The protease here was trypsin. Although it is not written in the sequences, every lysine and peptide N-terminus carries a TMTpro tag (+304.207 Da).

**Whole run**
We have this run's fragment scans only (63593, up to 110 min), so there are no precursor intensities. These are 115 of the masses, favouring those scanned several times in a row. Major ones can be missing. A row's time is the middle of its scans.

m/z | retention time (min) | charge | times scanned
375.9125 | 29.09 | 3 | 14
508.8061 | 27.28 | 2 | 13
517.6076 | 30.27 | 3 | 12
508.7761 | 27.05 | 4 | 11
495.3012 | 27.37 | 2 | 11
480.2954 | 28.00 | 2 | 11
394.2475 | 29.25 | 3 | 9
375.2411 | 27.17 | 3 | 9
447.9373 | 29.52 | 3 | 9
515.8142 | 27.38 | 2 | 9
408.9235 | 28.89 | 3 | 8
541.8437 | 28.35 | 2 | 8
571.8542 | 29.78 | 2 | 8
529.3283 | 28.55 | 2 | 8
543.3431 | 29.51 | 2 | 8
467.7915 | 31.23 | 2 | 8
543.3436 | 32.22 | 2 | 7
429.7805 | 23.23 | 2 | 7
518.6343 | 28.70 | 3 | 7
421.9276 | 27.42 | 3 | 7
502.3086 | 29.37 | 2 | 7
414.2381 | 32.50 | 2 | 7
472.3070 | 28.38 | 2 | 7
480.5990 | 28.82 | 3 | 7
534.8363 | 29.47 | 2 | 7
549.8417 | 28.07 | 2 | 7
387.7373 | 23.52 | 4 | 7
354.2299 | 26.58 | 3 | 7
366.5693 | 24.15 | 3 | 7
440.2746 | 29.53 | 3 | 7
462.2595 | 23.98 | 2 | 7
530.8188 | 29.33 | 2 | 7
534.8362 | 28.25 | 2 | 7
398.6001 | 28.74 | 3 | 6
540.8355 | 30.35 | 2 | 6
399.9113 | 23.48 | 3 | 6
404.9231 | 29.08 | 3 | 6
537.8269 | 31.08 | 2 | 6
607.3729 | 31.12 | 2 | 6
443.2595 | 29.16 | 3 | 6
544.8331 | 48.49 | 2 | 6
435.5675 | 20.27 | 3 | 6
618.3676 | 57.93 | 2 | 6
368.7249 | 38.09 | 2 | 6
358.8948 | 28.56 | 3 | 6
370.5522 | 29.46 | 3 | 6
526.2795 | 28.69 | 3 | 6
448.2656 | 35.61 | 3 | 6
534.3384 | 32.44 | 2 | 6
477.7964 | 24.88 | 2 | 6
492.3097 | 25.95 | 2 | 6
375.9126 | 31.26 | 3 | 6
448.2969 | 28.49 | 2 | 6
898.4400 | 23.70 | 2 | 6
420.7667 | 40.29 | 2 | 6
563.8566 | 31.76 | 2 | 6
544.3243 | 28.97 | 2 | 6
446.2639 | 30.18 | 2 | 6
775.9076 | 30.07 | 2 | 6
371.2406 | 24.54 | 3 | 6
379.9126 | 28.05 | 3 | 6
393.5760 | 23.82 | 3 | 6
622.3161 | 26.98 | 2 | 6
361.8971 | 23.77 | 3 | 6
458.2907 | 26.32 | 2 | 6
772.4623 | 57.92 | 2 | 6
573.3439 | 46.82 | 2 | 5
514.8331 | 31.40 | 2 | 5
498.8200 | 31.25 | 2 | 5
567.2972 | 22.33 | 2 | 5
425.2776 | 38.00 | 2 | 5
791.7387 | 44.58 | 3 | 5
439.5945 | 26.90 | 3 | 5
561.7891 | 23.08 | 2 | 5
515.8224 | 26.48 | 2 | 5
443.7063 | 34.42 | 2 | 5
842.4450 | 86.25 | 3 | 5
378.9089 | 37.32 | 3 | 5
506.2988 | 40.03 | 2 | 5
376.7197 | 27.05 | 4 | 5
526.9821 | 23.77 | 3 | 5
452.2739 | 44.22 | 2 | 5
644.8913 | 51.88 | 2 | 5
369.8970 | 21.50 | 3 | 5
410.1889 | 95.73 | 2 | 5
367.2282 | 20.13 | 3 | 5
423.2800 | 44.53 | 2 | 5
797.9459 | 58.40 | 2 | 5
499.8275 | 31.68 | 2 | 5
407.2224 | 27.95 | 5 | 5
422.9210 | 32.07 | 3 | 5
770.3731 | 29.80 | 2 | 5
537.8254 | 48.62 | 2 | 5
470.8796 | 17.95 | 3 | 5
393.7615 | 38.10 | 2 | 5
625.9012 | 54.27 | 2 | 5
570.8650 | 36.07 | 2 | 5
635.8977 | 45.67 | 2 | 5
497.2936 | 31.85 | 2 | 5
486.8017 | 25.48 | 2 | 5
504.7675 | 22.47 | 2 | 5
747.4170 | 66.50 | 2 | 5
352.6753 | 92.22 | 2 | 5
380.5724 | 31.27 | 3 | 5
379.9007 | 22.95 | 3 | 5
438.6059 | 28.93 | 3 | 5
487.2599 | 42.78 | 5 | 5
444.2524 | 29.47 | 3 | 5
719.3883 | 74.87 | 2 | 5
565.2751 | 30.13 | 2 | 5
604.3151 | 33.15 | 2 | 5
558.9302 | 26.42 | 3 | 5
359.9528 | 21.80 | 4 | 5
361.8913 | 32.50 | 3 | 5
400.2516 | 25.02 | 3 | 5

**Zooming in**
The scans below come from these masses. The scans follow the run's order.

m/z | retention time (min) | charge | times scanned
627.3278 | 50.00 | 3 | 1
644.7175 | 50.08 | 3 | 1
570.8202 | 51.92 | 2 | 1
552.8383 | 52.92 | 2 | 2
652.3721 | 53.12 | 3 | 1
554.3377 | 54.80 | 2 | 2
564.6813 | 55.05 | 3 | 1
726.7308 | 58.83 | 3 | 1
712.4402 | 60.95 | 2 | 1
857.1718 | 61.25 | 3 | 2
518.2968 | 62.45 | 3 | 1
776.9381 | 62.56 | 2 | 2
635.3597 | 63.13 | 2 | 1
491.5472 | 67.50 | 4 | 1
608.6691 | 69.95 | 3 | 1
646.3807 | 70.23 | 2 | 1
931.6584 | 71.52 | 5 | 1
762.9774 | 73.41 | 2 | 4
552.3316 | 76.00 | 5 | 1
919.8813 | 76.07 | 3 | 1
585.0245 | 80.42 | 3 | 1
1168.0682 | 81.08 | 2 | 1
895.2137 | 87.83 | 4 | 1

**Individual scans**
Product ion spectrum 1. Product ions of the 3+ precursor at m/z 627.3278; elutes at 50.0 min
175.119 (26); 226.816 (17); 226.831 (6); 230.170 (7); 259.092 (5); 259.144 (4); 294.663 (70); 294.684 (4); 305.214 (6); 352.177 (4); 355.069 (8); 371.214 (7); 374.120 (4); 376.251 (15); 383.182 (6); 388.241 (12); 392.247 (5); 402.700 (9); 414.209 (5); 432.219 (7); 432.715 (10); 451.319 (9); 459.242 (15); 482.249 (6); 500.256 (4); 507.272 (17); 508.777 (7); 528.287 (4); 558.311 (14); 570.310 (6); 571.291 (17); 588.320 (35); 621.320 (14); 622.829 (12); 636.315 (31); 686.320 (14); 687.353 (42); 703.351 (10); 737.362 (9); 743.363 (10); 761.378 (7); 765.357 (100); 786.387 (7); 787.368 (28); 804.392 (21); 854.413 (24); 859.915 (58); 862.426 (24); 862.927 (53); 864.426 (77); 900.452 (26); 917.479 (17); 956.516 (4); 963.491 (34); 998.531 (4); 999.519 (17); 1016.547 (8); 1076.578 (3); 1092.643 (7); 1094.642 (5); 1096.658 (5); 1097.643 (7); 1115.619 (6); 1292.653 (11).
Peaks accounted for: 175.119: y1+, 259.092: int. EE, 259.144: y4++, 294.663: y5++, 305.214: intact tag, 352.177: y6++, 371.214: y3-NH3+, 374.120: int. DEE, 388.241: y3+, 392.247: b1+, 402.700: y7++, 414.209: int. AEGR, 459.242: y8++, 500.256: y4-NH3+, 507.272: b2+, 508.777: y9++, 558.311: y10++, 570.310: y5-H2O+, 571.291: y5-NH3+, 588.320: y5+, 621.320: precursor-H2O+++, 622.829: y11++, 636.315: b3+, 686.320: y6-NH3+, 687.353: y12++, 703.351: y6+, 737.362: a4+, 765.357: b4+, 786.387: y7-H2O+, 787.368: y7-NH3+, 804.392: y7+, 864.426: b5+, 900.452: y8-NH3+, 917.479: y8+, 963.491: b6+, 998.531: y9-H2O+, 999.519: y9-NH3+, 1016.547: y9+, 1076.578: b7+, 1115.619: y10+, 1292.653: b9+
Candidates:
1. SDEEVVLTDAEGRR - 99%

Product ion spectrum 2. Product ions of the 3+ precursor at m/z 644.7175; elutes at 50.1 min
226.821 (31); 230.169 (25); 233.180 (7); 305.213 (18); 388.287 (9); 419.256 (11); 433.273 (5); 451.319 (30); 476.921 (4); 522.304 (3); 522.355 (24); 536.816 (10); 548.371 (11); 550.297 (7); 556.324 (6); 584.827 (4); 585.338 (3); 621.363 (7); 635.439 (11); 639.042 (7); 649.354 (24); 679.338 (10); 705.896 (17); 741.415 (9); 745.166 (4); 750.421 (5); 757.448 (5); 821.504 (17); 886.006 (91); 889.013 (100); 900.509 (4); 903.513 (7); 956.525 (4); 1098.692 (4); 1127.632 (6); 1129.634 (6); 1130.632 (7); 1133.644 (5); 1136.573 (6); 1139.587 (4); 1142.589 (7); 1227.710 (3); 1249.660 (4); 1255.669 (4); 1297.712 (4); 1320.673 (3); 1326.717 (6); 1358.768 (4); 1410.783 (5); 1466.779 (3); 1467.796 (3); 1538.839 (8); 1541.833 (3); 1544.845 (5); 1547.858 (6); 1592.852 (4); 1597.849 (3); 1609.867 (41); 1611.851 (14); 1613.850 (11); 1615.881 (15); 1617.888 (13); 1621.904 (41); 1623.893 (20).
Peaks accounted for: 305.213: intact tag, 419.256: b1+, 451.319: y1+, 522.304: a2+, 522.355: y2+, 550.297: b2+, 556.324: b4++, 635.439: y3+, 639.042: precursor-NH3+++, 649.354: b6++, 679.338: b3+, 705.896: b7++, 741.415: b8++, 757.448: y8++, 821.504: y5+, 1297.712: b6+, 1410.783: b7+
Candidates:
1. NMEKGEIAK - 99%

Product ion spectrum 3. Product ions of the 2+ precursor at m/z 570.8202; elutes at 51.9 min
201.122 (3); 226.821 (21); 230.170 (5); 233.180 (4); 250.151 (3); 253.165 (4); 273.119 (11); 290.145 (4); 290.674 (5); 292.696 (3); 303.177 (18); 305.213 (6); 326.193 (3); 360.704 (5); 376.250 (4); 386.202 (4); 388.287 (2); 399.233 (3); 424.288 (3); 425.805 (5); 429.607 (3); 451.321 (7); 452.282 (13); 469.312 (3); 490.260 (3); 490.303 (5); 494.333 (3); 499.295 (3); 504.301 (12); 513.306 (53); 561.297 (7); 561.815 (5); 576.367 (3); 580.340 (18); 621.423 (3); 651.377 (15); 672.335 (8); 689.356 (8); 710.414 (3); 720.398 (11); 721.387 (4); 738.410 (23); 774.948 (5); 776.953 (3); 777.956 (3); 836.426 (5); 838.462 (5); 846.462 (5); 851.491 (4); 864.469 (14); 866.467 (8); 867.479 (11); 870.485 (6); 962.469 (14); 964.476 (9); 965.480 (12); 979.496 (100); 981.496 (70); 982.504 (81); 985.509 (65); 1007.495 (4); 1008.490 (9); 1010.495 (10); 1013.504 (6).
Peaks accounted for: 273.119: y2-NH3+, 290.145: y2+, 305.213: intact tag, 386.202: y3-NH3+, 424.288: a1+, 452.282: b1+, 490.260: y4+, 504.301: b6++, 561.297: y5+, 561.815: precursor-H2O++, 580.340: b2+, 651.377: b3+, 672.335: y6-NH3+, 689.356: y6+, 710.414: a4+, 720.398: b4-H2O+, 721.387: b4-NH3+, 738.410: b4+, 851.491: b5+
Candidates:
1. FQASLRD - 99%

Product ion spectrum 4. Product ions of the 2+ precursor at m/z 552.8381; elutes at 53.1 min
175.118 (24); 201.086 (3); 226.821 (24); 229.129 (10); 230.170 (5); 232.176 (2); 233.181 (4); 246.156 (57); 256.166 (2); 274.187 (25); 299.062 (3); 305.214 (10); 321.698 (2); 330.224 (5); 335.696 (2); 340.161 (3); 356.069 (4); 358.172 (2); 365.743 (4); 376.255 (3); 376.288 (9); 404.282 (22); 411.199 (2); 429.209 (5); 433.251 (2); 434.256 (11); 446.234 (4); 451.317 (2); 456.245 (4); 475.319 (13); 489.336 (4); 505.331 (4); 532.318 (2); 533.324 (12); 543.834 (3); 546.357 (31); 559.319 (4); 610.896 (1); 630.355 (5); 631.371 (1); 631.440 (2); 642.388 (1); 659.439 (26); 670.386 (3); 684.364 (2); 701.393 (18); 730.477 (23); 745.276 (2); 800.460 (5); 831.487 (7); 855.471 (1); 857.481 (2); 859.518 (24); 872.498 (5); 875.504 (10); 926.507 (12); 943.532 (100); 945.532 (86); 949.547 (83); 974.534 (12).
Peaks accounted for: 175.118: y1+, 229.129: y2-NH3+, 246.156: y2+, 256.166: int. AAL, 305.214: intact tag, 358.172: y3-NH3+, 376.288: a1+, 404.282: b1+, 429.209: y4-NH3+, 446.234: y4+, 475.319: b2+, 543.834: precursor-H2O++, 546.357: b3+, 559.319: y5+, 630.355: y6+, 659.439: b4+, 684.364: y7-NH3+, 701.393: y7+, 730.477: b5+, 859.518: b6+
Candidates:
1. VAALAEAR - 99%

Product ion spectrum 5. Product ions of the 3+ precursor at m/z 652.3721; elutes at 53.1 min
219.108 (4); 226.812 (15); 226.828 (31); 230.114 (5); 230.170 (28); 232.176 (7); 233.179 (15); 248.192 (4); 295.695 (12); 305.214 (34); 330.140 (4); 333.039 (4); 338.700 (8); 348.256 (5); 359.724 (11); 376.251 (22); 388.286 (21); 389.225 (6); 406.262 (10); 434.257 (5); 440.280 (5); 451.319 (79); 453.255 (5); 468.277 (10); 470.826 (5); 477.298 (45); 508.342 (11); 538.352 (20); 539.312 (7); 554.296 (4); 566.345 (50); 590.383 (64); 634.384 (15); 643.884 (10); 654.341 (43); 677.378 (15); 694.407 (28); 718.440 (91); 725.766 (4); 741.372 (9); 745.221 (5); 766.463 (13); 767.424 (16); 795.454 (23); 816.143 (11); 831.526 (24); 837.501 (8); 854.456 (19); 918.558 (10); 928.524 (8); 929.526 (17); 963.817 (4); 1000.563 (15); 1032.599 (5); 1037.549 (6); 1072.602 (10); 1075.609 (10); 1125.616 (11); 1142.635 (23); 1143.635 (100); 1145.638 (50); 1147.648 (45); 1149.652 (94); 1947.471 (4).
Peaks accounted for: 230.114: int. QT, 305.214: intact tag, 330.140: int. SGGQ, 338.700: y3-H2O++, 389.225: y4-H2O++, 406.262: b1+, 451.319: y1+, 453.255: y5-H2O++, 477.298: b2+, 566.345: y2+, 590.383: b3+, 677.378: y3-NH3+, 694.407: y3+, 718.440: b4+, 795.454: y4+, 831.526: b5+, 918.558: b6+, 1032.599: b8+, 1037.549: y7+, 1143.635: b9-NH3+
Candidates:
1. TALQISGGQTQDK - 99%

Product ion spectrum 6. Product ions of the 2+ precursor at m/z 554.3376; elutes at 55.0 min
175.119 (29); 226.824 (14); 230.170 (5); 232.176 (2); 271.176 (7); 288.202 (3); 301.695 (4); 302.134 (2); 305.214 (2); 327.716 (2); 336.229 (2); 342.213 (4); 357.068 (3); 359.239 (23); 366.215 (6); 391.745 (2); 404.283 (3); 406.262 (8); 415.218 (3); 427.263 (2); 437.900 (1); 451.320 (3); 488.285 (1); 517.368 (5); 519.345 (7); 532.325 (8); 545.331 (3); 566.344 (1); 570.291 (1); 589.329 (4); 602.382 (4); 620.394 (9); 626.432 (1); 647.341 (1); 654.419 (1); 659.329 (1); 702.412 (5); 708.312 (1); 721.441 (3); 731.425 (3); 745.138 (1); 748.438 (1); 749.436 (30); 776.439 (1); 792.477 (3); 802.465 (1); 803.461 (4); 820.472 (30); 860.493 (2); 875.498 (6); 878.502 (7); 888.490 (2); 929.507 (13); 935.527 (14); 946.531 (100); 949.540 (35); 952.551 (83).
Peaks accounted for: 175.119: y1+, 271.176: y2-NH3+, 288.202: y2+, 302.134: int. TEA, 305.214: intact tag, 342.213: y3-NH3+, 359.239: y3+, 406.262: b1+, 415.218: int. LTEA, 488.285: y4+, 519.345: b2+, 545.331: precursor-H2O++, 589.329: y5+, 602.382: b3-H2O+, 620.394: b3+, 702.412: y6+, 721.441: a4+, 731.425: b4-H2O+, 749.436: b4+, 792.477: a5+, 802.465: b5-H2O+, 820.472: b5+
Candidates:
1. TLTEALR - 99%

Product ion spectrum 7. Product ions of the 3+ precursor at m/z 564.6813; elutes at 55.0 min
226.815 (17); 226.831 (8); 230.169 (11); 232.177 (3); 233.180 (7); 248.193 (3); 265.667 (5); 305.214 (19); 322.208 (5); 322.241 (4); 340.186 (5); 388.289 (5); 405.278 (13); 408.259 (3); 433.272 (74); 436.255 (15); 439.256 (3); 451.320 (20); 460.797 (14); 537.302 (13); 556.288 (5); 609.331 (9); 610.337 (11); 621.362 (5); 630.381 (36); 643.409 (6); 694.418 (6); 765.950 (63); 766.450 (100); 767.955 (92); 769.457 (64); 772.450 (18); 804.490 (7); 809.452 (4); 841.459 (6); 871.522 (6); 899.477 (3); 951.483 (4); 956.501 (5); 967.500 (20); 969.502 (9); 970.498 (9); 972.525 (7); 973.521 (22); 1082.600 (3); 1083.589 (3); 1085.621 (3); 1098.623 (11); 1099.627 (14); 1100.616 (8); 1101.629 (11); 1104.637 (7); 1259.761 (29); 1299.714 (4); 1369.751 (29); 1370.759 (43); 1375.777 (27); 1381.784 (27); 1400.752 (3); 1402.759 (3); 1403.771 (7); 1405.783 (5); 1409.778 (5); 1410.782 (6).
Peaks accounted for: 305.214: intact tag, 340.186: int. PLE, 405.278: a1+, 433.272: b1+, 439.256: int. PLEV, 451.320: y1+, 460.797: y5++, 621.362: b8++, 630.381: y8++, 643.409: b3+, 772.450: b4+, 804.490: y4-NH3+, 871.522: b5+, 1259.761: y8+
Candidates:
1. QPLEVVRDK - 99%

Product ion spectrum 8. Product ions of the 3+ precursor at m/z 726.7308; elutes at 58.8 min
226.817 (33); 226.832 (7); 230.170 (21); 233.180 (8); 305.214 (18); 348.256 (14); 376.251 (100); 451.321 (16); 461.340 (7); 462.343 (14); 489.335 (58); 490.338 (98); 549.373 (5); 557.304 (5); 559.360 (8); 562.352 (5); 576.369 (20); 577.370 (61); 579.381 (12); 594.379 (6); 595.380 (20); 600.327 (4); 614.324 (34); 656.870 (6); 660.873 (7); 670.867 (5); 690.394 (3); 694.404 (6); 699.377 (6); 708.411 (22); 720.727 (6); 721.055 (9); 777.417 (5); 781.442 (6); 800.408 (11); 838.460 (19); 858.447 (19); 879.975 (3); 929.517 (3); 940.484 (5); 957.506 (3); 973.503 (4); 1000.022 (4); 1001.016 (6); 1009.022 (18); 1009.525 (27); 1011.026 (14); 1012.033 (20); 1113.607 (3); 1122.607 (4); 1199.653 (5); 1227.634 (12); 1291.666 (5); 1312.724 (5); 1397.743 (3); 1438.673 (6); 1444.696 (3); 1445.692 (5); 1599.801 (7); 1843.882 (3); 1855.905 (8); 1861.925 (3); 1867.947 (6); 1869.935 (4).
Peaks accounted for: 305.214: intact tag, 451.321: y1+, 557.304: b7++, 562.352: y2-NH3+, 579.381: y2+, 614.324: b8++, 670.867: b9++, 694.404: y3+, 699.377: b10++, 720.727: precursor-H2O+++, 721.055: precursor-NH3+++, 777.417: b4-NH3+, 781.442: y4+, 800.408: b12++, 838.460: y5+, 879.975: y13++, 929.517: a5+, 940.484: b5-NH3+, 957.506: b5+, 1113.607: b7+, 1122.607: y8+, 1199.653: a8+, 1227.634: b8+, 1397.743: b10+, 1599.801: b12+
Candidates:
1. DRFAYVGNIGSDQK - 99%

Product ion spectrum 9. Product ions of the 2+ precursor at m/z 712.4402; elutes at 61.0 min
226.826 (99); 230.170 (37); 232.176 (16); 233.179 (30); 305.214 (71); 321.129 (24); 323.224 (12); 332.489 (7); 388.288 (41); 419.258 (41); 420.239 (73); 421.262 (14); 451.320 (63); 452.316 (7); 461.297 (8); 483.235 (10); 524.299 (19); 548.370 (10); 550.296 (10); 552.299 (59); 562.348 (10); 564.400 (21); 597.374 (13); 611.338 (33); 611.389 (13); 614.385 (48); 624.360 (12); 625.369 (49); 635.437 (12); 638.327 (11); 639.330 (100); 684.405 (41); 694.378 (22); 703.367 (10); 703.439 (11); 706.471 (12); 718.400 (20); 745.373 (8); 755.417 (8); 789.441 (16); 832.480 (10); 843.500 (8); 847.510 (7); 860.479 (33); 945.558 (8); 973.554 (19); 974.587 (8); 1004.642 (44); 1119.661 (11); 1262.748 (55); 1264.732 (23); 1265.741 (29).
Peaks accounted for: 305.214: intact tag, 420.239: b1+, 451.320: y1+, 562.348: a3+, 564.400: y2+, 635.437: y3+, 703.439: precursor-H2O++, 706.471: y4+, 718.400: b4+, 789.441: b5+, 832.480: a6+, 860.479: b6+, 945.558: a7+, 973.554: b7+, 1004.642: y7+
Candidates:
1. N[Deamidated]GLQAALK - 98%

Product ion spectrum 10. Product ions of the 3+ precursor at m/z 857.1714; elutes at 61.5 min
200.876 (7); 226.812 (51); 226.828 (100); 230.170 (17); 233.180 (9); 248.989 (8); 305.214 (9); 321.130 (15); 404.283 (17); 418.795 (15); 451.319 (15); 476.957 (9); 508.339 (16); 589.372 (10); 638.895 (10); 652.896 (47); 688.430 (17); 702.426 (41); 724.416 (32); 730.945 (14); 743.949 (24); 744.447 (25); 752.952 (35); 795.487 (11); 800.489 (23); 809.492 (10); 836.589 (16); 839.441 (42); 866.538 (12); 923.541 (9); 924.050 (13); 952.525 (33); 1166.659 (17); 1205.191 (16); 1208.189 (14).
Peaks accounted for: 305.214: intact tag, 404.283: b1+, 418.795: b2++, 451.319: y1+, 508.339: y2+, 652.896: b6++, 702.426: b7++, 724.416: y4+, 743.949: b8-H2O++, 744.447: b8-H2O++ M+1, 752.952: b8++, 800.489: b9-H2O++, 809.492: b9++, 836.589: b2+, 839.441: y5+, 923.541: b11++, 924.050: b11++ M+1, 952.525: y6+, 1166.659: y8+
Candidates:
1. VKPN[Deamidated]QQVTIIDSEGK - 35%
2. VKPNQQ[Deamidated]VTIIDSEGK - 30%
3. VKPNQ[Deamidated]QVTIIDSEGK - 30%

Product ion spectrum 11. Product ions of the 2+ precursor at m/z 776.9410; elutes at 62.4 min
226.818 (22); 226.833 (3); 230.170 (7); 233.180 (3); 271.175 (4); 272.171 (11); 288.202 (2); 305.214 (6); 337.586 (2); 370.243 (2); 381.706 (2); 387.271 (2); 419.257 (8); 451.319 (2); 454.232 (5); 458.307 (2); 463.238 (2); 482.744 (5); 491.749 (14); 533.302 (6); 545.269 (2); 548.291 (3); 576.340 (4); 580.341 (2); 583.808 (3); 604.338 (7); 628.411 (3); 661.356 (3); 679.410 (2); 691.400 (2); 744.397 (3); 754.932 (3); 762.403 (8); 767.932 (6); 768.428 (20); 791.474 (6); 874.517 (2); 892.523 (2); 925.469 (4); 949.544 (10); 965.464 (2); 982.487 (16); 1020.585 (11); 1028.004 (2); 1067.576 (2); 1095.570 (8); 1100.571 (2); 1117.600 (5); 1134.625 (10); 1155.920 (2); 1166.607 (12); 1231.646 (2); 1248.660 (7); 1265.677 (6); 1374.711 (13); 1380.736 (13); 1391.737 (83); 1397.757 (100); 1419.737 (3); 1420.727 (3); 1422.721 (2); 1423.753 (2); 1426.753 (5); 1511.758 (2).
Peaks accounted for: 271.175: y2-NH3+, 288.202: y2+, 305.214: intact tag, 370.243: y3-NH3+, 387.271: y3+, 419.257: b1+, 458.307: y4+, 533.302: b2+, 576.340: a3+, 604.338: b3+, 628.411: y6+, 661.356: b4+, 744.397: b5-H2O+, 762.403: b5+, 767.932: precursor-H2O++, 768.428: precursor-NH3++, 791.474: y7+, 874.517: y8-H2O+, 892.523: y8+, 925.469: b6+, 949.544: y9+, 965.464: b7-NH3+, 982.487: b7+, 1020.585: y10+, 1067.576: a8+, 1095.570: b8+, 1117.600: y11-NH3+, 1134.625: y11+, 1166.607: b9+, 1248.660: b10-NH3+, 1265.677: b10+
Candidates:
1. NNAGTYGLAVIR - 99%

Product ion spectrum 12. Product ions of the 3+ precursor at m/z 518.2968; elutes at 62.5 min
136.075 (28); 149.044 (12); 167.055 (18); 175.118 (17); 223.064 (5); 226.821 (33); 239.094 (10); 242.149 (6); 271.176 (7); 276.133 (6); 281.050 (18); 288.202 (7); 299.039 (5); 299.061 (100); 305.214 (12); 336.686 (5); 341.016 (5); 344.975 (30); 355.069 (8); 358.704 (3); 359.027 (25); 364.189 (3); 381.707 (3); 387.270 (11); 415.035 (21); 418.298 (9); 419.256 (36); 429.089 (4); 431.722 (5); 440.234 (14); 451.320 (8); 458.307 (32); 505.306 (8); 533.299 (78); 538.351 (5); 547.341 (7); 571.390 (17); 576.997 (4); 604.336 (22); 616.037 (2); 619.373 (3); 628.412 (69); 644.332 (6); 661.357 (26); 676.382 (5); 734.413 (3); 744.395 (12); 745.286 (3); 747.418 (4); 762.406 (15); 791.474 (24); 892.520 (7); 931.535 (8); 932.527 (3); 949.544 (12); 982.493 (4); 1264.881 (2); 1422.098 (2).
Same neutral mass as scan 11, in a different charge state and at about the same time. Recurring here: scan 11's b7+, y2+, y3+, y4+, y6+, y7+, y8+ and y9+.
Peaks accounted for: 136.075: immonium Y, 175.118: y1+, 242.149: int. GLA, 271.176: y2-NH3+, 288.202: y2+, 305.214: intact tag, 387.270: y3+, 419.256: b1+, 458.307: y4+, 505.306: a2+, 533.299: b2+, 571.390: y5+, 604.336: b3+, 628.412: y6+, 644.332: b4-NH3+, 661.357: b4+, 734.413: a5+, 744.395: b5-H2O+, 762.406: b5+, 791.474: y7+, 892.520: y8+, 931.535: y9-H2O+, 949.544: y9+, 982.493: b7+
Candidates:
1. NNAGTYGLAVIR - 99%

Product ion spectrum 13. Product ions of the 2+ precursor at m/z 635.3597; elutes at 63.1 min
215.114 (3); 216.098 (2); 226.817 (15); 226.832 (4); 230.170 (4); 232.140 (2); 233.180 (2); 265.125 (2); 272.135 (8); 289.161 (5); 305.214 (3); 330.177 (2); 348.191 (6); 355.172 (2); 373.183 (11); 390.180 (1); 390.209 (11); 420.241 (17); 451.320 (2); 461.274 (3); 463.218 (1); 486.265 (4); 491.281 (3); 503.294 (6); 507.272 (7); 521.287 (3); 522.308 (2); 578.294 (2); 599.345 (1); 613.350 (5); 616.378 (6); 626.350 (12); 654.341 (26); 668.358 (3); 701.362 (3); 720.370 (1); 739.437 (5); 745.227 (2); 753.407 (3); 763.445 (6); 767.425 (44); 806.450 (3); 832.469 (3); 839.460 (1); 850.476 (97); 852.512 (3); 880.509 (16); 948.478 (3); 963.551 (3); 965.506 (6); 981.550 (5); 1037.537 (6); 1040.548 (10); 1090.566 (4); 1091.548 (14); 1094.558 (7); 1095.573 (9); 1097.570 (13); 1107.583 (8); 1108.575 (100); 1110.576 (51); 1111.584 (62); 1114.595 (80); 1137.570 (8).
Peaks accounted for: 215.114: y2-NH3+, 216.098: int. TGG, 232.140: y2+, 272.135: y3-NH3+, 289.161: y3+, 305.214: intact tag, 348.191: int. SFL, 373.183: y4-NH3+, 390.209: y4+, 420.241: b1+, 461.274: int. SFLI, 486.265: y5-NH3+, 503.294: y5+, 507.272: b2+, 599.345: y6-NH3+, 616.378: y6+, 626.350: precursor-H2O++, 654.341: b3+, 763.445: y7+, 767.425: b4+, 832.469: y8-H2O+, 850.476: y8+, 852.512: a5+, 880.509: b5+, 963.551: b6-H2O+, 981.550: b6+
Candidates:
1. DSFLITGGR - 99%

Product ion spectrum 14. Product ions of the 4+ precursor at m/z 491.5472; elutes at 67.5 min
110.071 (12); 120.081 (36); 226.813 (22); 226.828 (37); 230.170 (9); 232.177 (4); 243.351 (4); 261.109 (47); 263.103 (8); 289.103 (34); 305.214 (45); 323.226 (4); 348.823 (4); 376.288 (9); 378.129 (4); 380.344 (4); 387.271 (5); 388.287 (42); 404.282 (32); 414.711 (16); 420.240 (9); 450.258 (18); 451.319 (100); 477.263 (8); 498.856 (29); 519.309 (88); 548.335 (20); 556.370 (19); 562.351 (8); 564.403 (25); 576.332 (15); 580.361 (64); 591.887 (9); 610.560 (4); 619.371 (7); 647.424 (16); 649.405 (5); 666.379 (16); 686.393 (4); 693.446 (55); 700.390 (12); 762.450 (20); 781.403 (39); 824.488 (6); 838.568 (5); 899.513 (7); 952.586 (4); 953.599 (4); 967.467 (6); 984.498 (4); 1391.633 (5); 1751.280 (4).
Peaks accounted for: 120.081: immonium F, 263.103: int. DF, 305.214: intact tag, 376.288: a1+, 378.129: int. DFD, 404.282: b1+, 451.319: y1+, 498.856: y3++, 519.309: b2+, 548.335: int. DK, 556.370: y4++, 564.403: y2+, 591.887: y5++, 619.371: int. ADK, 649.405: y6++, 666.379: b3+, 700.390: b7++, 781.403: b4+, 967.467: b6+
Candidates:
1. VDFDADKLK - 99%

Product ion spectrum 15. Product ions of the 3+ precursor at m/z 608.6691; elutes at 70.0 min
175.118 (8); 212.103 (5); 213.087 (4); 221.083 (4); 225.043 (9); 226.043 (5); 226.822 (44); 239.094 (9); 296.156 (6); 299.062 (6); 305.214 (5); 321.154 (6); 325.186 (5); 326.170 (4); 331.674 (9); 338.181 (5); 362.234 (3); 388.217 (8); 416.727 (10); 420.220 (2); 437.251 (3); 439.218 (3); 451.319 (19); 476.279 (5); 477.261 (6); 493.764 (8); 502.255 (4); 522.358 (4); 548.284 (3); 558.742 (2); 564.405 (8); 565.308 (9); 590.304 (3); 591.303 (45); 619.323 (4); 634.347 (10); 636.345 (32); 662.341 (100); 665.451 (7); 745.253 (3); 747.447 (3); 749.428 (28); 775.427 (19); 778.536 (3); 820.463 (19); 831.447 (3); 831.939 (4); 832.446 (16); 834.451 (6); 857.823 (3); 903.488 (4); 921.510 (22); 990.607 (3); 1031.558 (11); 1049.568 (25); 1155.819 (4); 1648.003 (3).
Peaks accounted for: 175.118: y1+, 305.214: intact tag, 321.154: y2-NH3+, 338.181: y2+, 362.234: b1+, 420.220: y3-NH3+, 437.251: y3+, 477.261: b2+, 548.284: y4-NH3+, 565.308: y4+, 591.303: b3+, 619.323: y5-NH3+, 634.347: a4+, 636.345: y5+, 662.341: b4+, 749.428: y6+, 775.427: b5+, 820.463: y7+, 832.446: b6+, 903.488: b7+, 921.510: y8+, 1031.558: y10-H2O+, 1049.568: y10+
Candidates:
1. GN[Deamidated]NALGATALAQVYR - 50%
2. GNN[Deamidated]ALGATALAQVYR - 45%

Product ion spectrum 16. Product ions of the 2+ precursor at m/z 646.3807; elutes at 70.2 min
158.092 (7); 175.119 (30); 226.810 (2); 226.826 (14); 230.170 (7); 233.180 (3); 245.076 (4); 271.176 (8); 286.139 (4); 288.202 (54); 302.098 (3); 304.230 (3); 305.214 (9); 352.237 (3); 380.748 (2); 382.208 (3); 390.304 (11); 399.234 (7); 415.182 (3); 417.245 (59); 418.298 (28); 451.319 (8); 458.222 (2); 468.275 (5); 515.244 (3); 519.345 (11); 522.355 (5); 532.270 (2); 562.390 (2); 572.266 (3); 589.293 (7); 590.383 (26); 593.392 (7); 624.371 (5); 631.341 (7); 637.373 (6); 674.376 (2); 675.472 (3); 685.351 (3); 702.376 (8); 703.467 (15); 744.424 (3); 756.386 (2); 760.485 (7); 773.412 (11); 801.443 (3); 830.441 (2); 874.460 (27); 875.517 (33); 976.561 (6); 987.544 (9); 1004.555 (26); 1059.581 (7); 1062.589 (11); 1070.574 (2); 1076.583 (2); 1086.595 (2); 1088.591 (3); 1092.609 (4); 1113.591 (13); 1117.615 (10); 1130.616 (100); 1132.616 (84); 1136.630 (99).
Peaks accounted for: 158.092: y1-NH3+, 175.119: y1+, 245.076: int. DE, 271.176: y2-NH3+, 286.139: int. LGD, 288.202: y2+, 302.098: int. GDE, 305.214: intact tag, 390.304: a1+, 399.234: y3-H2O+, 415.182: int. LGDE, 417.245: y3+, 418.298: b1+, 515.244: y4-NH3+, 519.345: b2+, 532.270: y4+, 562.390: a3+, 572.266: y5-NH3+, 589.293: y5+, 590.383: b3+, 637.373: precursor-H2O++, 675.472: a4+, 685.351: y6-NH3+, 702.376: y6+, 703.467: b4+, 756.386: y7-NH3+, 760.485: b5+, 773.412: y7+, 874.460: y8+, 875.517: b6+, 976.561: a7+, 1004.555: b7+
Candidates:
1. LTALGDELR - 99%

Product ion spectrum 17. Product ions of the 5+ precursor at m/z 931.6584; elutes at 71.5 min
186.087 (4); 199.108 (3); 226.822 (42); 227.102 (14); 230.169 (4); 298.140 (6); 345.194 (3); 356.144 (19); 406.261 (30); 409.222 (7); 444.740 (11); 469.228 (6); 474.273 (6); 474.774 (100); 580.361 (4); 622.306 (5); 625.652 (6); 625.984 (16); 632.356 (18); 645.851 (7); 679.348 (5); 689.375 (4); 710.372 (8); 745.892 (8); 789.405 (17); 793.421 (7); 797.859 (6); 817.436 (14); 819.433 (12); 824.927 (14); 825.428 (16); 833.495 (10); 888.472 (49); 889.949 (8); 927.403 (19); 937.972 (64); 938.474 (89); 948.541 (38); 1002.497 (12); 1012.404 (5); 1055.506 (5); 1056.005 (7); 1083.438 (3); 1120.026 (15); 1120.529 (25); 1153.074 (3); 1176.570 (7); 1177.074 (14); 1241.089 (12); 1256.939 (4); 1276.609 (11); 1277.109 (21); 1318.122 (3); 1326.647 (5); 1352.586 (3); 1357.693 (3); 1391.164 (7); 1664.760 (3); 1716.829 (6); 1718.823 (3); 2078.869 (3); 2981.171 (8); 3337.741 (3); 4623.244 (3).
Peaks accounted for: 186.087: int. GQ, 199.108: int. PE-CO, 227.102: int. PE, 298.140: int. APE, 356.144: int. PEE, 406.261: b1+, 469.228: int. PEEI, 474.774: y5++, 580.361: y2+, 625.652: y14+++, 632.356: b3+, 645.851: y8++, 689.375: b4+, 710.372: y9++, 745.892: y10++, 789.405: y11++, 817.436: b5+, 824.927: y12++, 825.428: y12++ M+1, 888.472: b6+, 937.972: y14++, 938.474: y14++ M+1, 948.541: y5+, 1002.497: y15++, 1055.506: b16++, 1056.005: b16++ M+1, 1120.026: b17++, 1120.529: b17++ M+1, 1176.570: b18++, 1177.074: b18++ M+1, 1241.089: b19++, 1276.609: b20++, 1277.109: b20++ M+1
Candidates:
1. TPEGQAPEEIIMDQHEEIEAVEPEASAEQVDPRDEK - 99%

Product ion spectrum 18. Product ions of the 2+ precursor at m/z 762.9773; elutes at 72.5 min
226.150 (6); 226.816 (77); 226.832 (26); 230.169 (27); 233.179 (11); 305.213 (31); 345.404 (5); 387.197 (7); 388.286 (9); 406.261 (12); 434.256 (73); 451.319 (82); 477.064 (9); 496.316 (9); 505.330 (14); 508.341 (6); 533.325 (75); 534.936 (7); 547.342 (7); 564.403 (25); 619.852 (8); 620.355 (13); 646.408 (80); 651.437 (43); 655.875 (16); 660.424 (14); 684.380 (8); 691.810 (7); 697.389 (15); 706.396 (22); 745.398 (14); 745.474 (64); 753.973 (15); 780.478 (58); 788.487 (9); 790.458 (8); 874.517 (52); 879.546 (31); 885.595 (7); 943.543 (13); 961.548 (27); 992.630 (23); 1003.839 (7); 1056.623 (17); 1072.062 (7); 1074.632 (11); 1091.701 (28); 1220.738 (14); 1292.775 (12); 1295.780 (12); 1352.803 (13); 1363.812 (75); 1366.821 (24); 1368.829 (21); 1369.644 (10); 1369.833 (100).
Peaks accounted for: 305.213: intact tag, 406.261: a1+, 434.256: b1+, 451.319: y1+, 505.330: a2+, 533.325: b2+, 564.403: y2+, 646.408: b3+, 651.437: y3+, 745.474: b4+, 753.973: precursor-H2O++, 780.478: y4+, 874.517: b5+, 879.546: y5+, 943.543: b6-H2O+, 961.548: b6+, 992.630: y6+, 1056.623: b7-H2O+, 1074.632: b7+, 1091.701: y7+
Candidates:
1. EVLVESLK - 99%

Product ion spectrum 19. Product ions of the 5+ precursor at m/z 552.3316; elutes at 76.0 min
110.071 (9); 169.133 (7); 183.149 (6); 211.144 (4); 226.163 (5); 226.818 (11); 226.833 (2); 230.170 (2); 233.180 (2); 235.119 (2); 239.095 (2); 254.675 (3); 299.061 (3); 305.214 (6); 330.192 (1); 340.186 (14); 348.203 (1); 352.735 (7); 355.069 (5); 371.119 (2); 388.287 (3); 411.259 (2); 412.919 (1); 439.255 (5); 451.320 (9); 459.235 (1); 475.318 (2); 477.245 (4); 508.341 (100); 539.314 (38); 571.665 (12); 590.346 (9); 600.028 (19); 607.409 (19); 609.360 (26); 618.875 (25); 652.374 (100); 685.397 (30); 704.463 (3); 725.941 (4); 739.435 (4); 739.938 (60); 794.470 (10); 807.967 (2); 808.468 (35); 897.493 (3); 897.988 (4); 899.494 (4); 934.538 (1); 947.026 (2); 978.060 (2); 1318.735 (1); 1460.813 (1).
Peaks accounted for: 110.071: immonium H, 183.149: int. PI-CO, 211.144: int. PI, 226.163: y1++, 235.119: int. HP, 254.675: y2++, 305.214: intact tag, 340.186: int. PIE, 348.203: int. HPI, 352.735: y4++, 439.255: int. PIEV, 451.320: y1+, 475.318: b2+, 477.245: int. LEHP, 508.341: y2+, 539.314: b9+++, 571.665: b10+++, 590.346: b3+, 607.409: y3+, 609.360: b11+++, 618.875: b6++, 652.374: b12+++, 685.397: b13+++, 704.463: y4+, 739.938: b8++, 808.468: b9++, 978.060: b12++
Candidates:
1. GLDVKDLEHPIEVPVGK - 99%

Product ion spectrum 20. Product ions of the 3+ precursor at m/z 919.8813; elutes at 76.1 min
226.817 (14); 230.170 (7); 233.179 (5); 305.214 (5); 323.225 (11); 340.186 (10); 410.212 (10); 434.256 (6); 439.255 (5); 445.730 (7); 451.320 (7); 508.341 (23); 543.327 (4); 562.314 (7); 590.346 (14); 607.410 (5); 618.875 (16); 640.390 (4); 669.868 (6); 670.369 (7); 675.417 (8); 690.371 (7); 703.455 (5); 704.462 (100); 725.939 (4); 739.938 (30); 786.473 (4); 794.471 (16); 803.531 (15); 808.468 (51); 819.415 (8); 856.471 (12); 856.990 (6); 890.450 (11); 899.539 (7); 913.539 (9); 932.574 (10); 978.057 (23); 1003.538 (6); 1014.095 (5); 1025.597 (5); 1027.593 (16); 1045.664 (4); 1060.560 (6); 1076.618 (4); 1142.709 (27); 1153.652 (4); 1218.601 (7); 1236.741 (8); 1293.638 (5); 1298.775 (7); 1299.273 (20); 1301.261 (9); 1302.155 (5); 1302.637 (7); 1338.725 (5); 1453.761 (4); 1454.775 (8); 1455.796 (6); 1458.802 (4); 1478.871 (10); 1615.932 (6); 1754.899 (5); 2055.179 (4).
Same neutral mass as scan 19, in a different charge state and at about the same time. The peaks in common include scan 19's b6++, b8++, b9++, b12++, y1+, y2+, y3+ and y4+.
Peaks accounted for: 305.214: intact tag, 340.186: int. PIE, 439.255: int. PIEV, 451.320: y1+, 508.341: y2+, 590.346: b3+, 607.410: y3+, 618.875: b6++, 640.390: y9++, 675.417: b7++, 704.462: y4+, 739.938: b8++, 803.531: y5+, 808.468: b9++, 856.990: b10++, 913.539: b11++, 932.574: y6+, 978.057: b12++, 1027.593: b13++, 1045.664: y7+, 1142.709: y8+, 1236.741: b6+, 1478.871: b8+, 1615.932: b9+
Candidates:
1. GLDVKDLEHPIEVPVGK - 99%

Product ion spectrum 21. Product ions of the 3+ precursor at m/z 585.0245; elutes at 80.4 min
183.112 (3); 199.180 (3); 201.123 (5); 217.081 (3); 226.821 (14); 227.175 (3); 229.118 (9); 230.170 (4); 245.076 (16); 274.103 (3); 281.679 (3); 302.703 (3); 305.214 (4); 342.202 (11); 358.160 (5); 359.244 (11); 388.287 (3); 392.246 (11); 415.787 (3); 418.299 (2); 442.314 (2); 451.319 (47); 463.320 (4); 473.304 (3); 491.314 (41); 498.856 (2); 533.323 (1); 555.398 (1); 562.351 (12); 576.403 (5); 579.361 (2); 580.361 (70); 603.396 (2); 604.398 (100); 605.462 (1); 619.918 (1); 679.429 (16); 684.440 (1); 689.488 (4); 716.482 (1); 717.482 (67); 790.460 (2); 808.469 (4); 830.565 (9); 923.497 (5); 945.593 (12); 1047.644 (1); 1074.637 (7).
Peaks accounted for: 199.180: int. IL-CO, 201.123: int. LD-CO, 217.081: int. DE-CO, 227.175: int. IL, 229.118: int. LD, 245.076: int. DE, 281.679: y2-H2O++, 305.214: intact tag, 342.202: int. LLD, 358.160: int. LDE, 392.246: b1+, 451.319: y1+, 463.320: a2+, 473.304: b2-H2O+, 491.314: b2+, 562.351: y2-H2O+, 576.403: a3+, 580.361: y2+, 604.398: b3+, 679.429: y3+, 689.488: a4+, 717.482: b4+, 790.460: y4-H2O+, 808.469: y4+, 830.565: b5+, 923.497: y5+, 945.593: b6+, 1074.637: b7+
Candidates:
1. SVILLDEVEK - 99%

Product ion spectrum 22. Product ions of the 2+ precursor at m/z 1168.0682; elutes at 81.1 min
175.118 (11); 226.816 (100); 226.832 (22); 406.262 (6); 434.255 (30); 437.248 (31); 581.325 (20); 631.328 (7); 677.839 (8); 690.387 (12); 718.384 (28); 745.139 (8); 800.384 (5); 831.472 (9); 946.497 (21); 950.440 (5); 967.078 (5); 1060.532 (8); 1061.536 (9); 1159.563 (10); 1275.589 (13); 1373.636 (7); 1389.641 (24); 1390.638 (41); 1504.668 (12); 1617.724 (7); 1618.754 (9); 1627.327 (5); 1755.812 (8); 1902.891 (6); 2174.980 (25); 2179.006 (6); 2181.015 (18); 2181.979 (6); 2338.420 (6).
Peaks accounted for: 175.118: y1+, 406.262: a1+, 434.255: b1+, 437.248: y3+, 581.325: b2+, 677.839: b9-H2O++, 690.387: a3+, 718.384: b3+, 800.384: y6+, 831.472: b4+, 946.497: b5+, 1060.532: b6+, 1061.536: b6+ M+1, 1159.563: precursor-NH3++, 1275.589: y10+, 1389.641: y11+, 1504.668: y12+, 1617.724: y13+
Candidates:
1. EFHLDNPSQYFTDYVR - 99%

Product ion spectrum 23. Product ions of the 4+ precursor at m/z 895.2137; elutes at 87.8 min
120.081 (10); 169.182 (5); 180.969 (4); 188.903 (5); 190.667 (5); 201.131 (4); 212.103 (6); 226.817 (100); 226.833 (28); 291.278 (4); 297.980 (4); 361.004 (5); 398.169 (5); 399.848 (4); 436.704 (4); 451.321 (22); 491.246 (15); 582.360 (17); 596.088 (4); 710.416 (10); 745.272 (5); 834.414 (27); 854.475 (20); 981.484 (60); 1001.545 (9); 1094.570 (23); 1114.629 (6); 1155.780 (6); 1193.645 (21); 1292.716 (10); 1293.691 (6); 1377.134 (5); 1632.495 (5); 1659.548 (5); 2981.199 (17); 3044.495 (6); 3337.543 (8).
Peaks accounted for: 120.081: immonium F, 212.103: int. PN, 398.169: int. PNAD, 451.321: y1+, 582.360: y2+, 710.416: y3+, 834.414: b5+, 854.475: y5+, 981.484: b6+, 1001.545: y6+, 1094.570: b7+, 1114.629: y7+, 1193.645: b8+, 1292.716: b9+
Candidates:
1. EIDDGFLVVPNADGSITSSQNLFGSQMK - 90%

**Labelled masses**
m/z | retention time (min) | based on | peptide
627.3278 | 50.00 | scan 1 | SDEEVVLTDAEGRR
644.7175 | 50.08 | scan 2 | NMEKGEIAK
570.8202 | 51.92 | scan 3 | FQASLRD
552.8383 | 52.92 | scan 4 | VAALAEAR
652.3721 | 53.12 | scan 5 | TALQISGGQTQDK
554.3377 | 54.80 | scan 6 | TLTEALR
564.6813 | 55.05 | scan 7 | QPLEVVRDK
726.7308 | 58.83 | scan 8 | DRFAYVGNIGSDQK
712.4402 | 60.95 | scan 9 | N[Deamidated]GLQAALK
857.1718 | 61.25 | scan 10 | VKPN[Deamidated]QQVTIIDSEGK (site uncertain)
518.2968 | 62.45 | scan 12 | NNAGTYGLAVIR
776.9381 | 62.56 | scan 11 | NNAGTYGLAVIR
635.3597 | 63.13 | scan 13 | DSFLITGGR
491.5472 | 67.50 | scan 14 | VDFDADKLK
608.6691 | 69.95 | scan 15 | GN[Deamidated]NALGATALAQVYR (site uncertain)
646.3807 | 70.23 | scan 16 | LTALGDELR
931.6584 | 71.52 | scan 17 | TPEGQAPEEIIMDQHEEIEAVEPEASAEQVDPRDEK
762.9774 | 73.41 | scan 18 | EVLVESLK
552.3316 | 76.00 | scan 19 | GLDVKDLEHPIEVPVGK
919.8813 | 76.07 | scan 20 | GLDVKDLEHPIEVPVGK
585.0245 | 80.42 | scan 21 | SVILLDEVEK
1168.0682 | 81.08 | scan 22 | EFHLDNPSQYFTDYVR
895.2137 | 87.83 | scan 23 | EIDDGFLVVPNADGSITSSQNLFGSQMK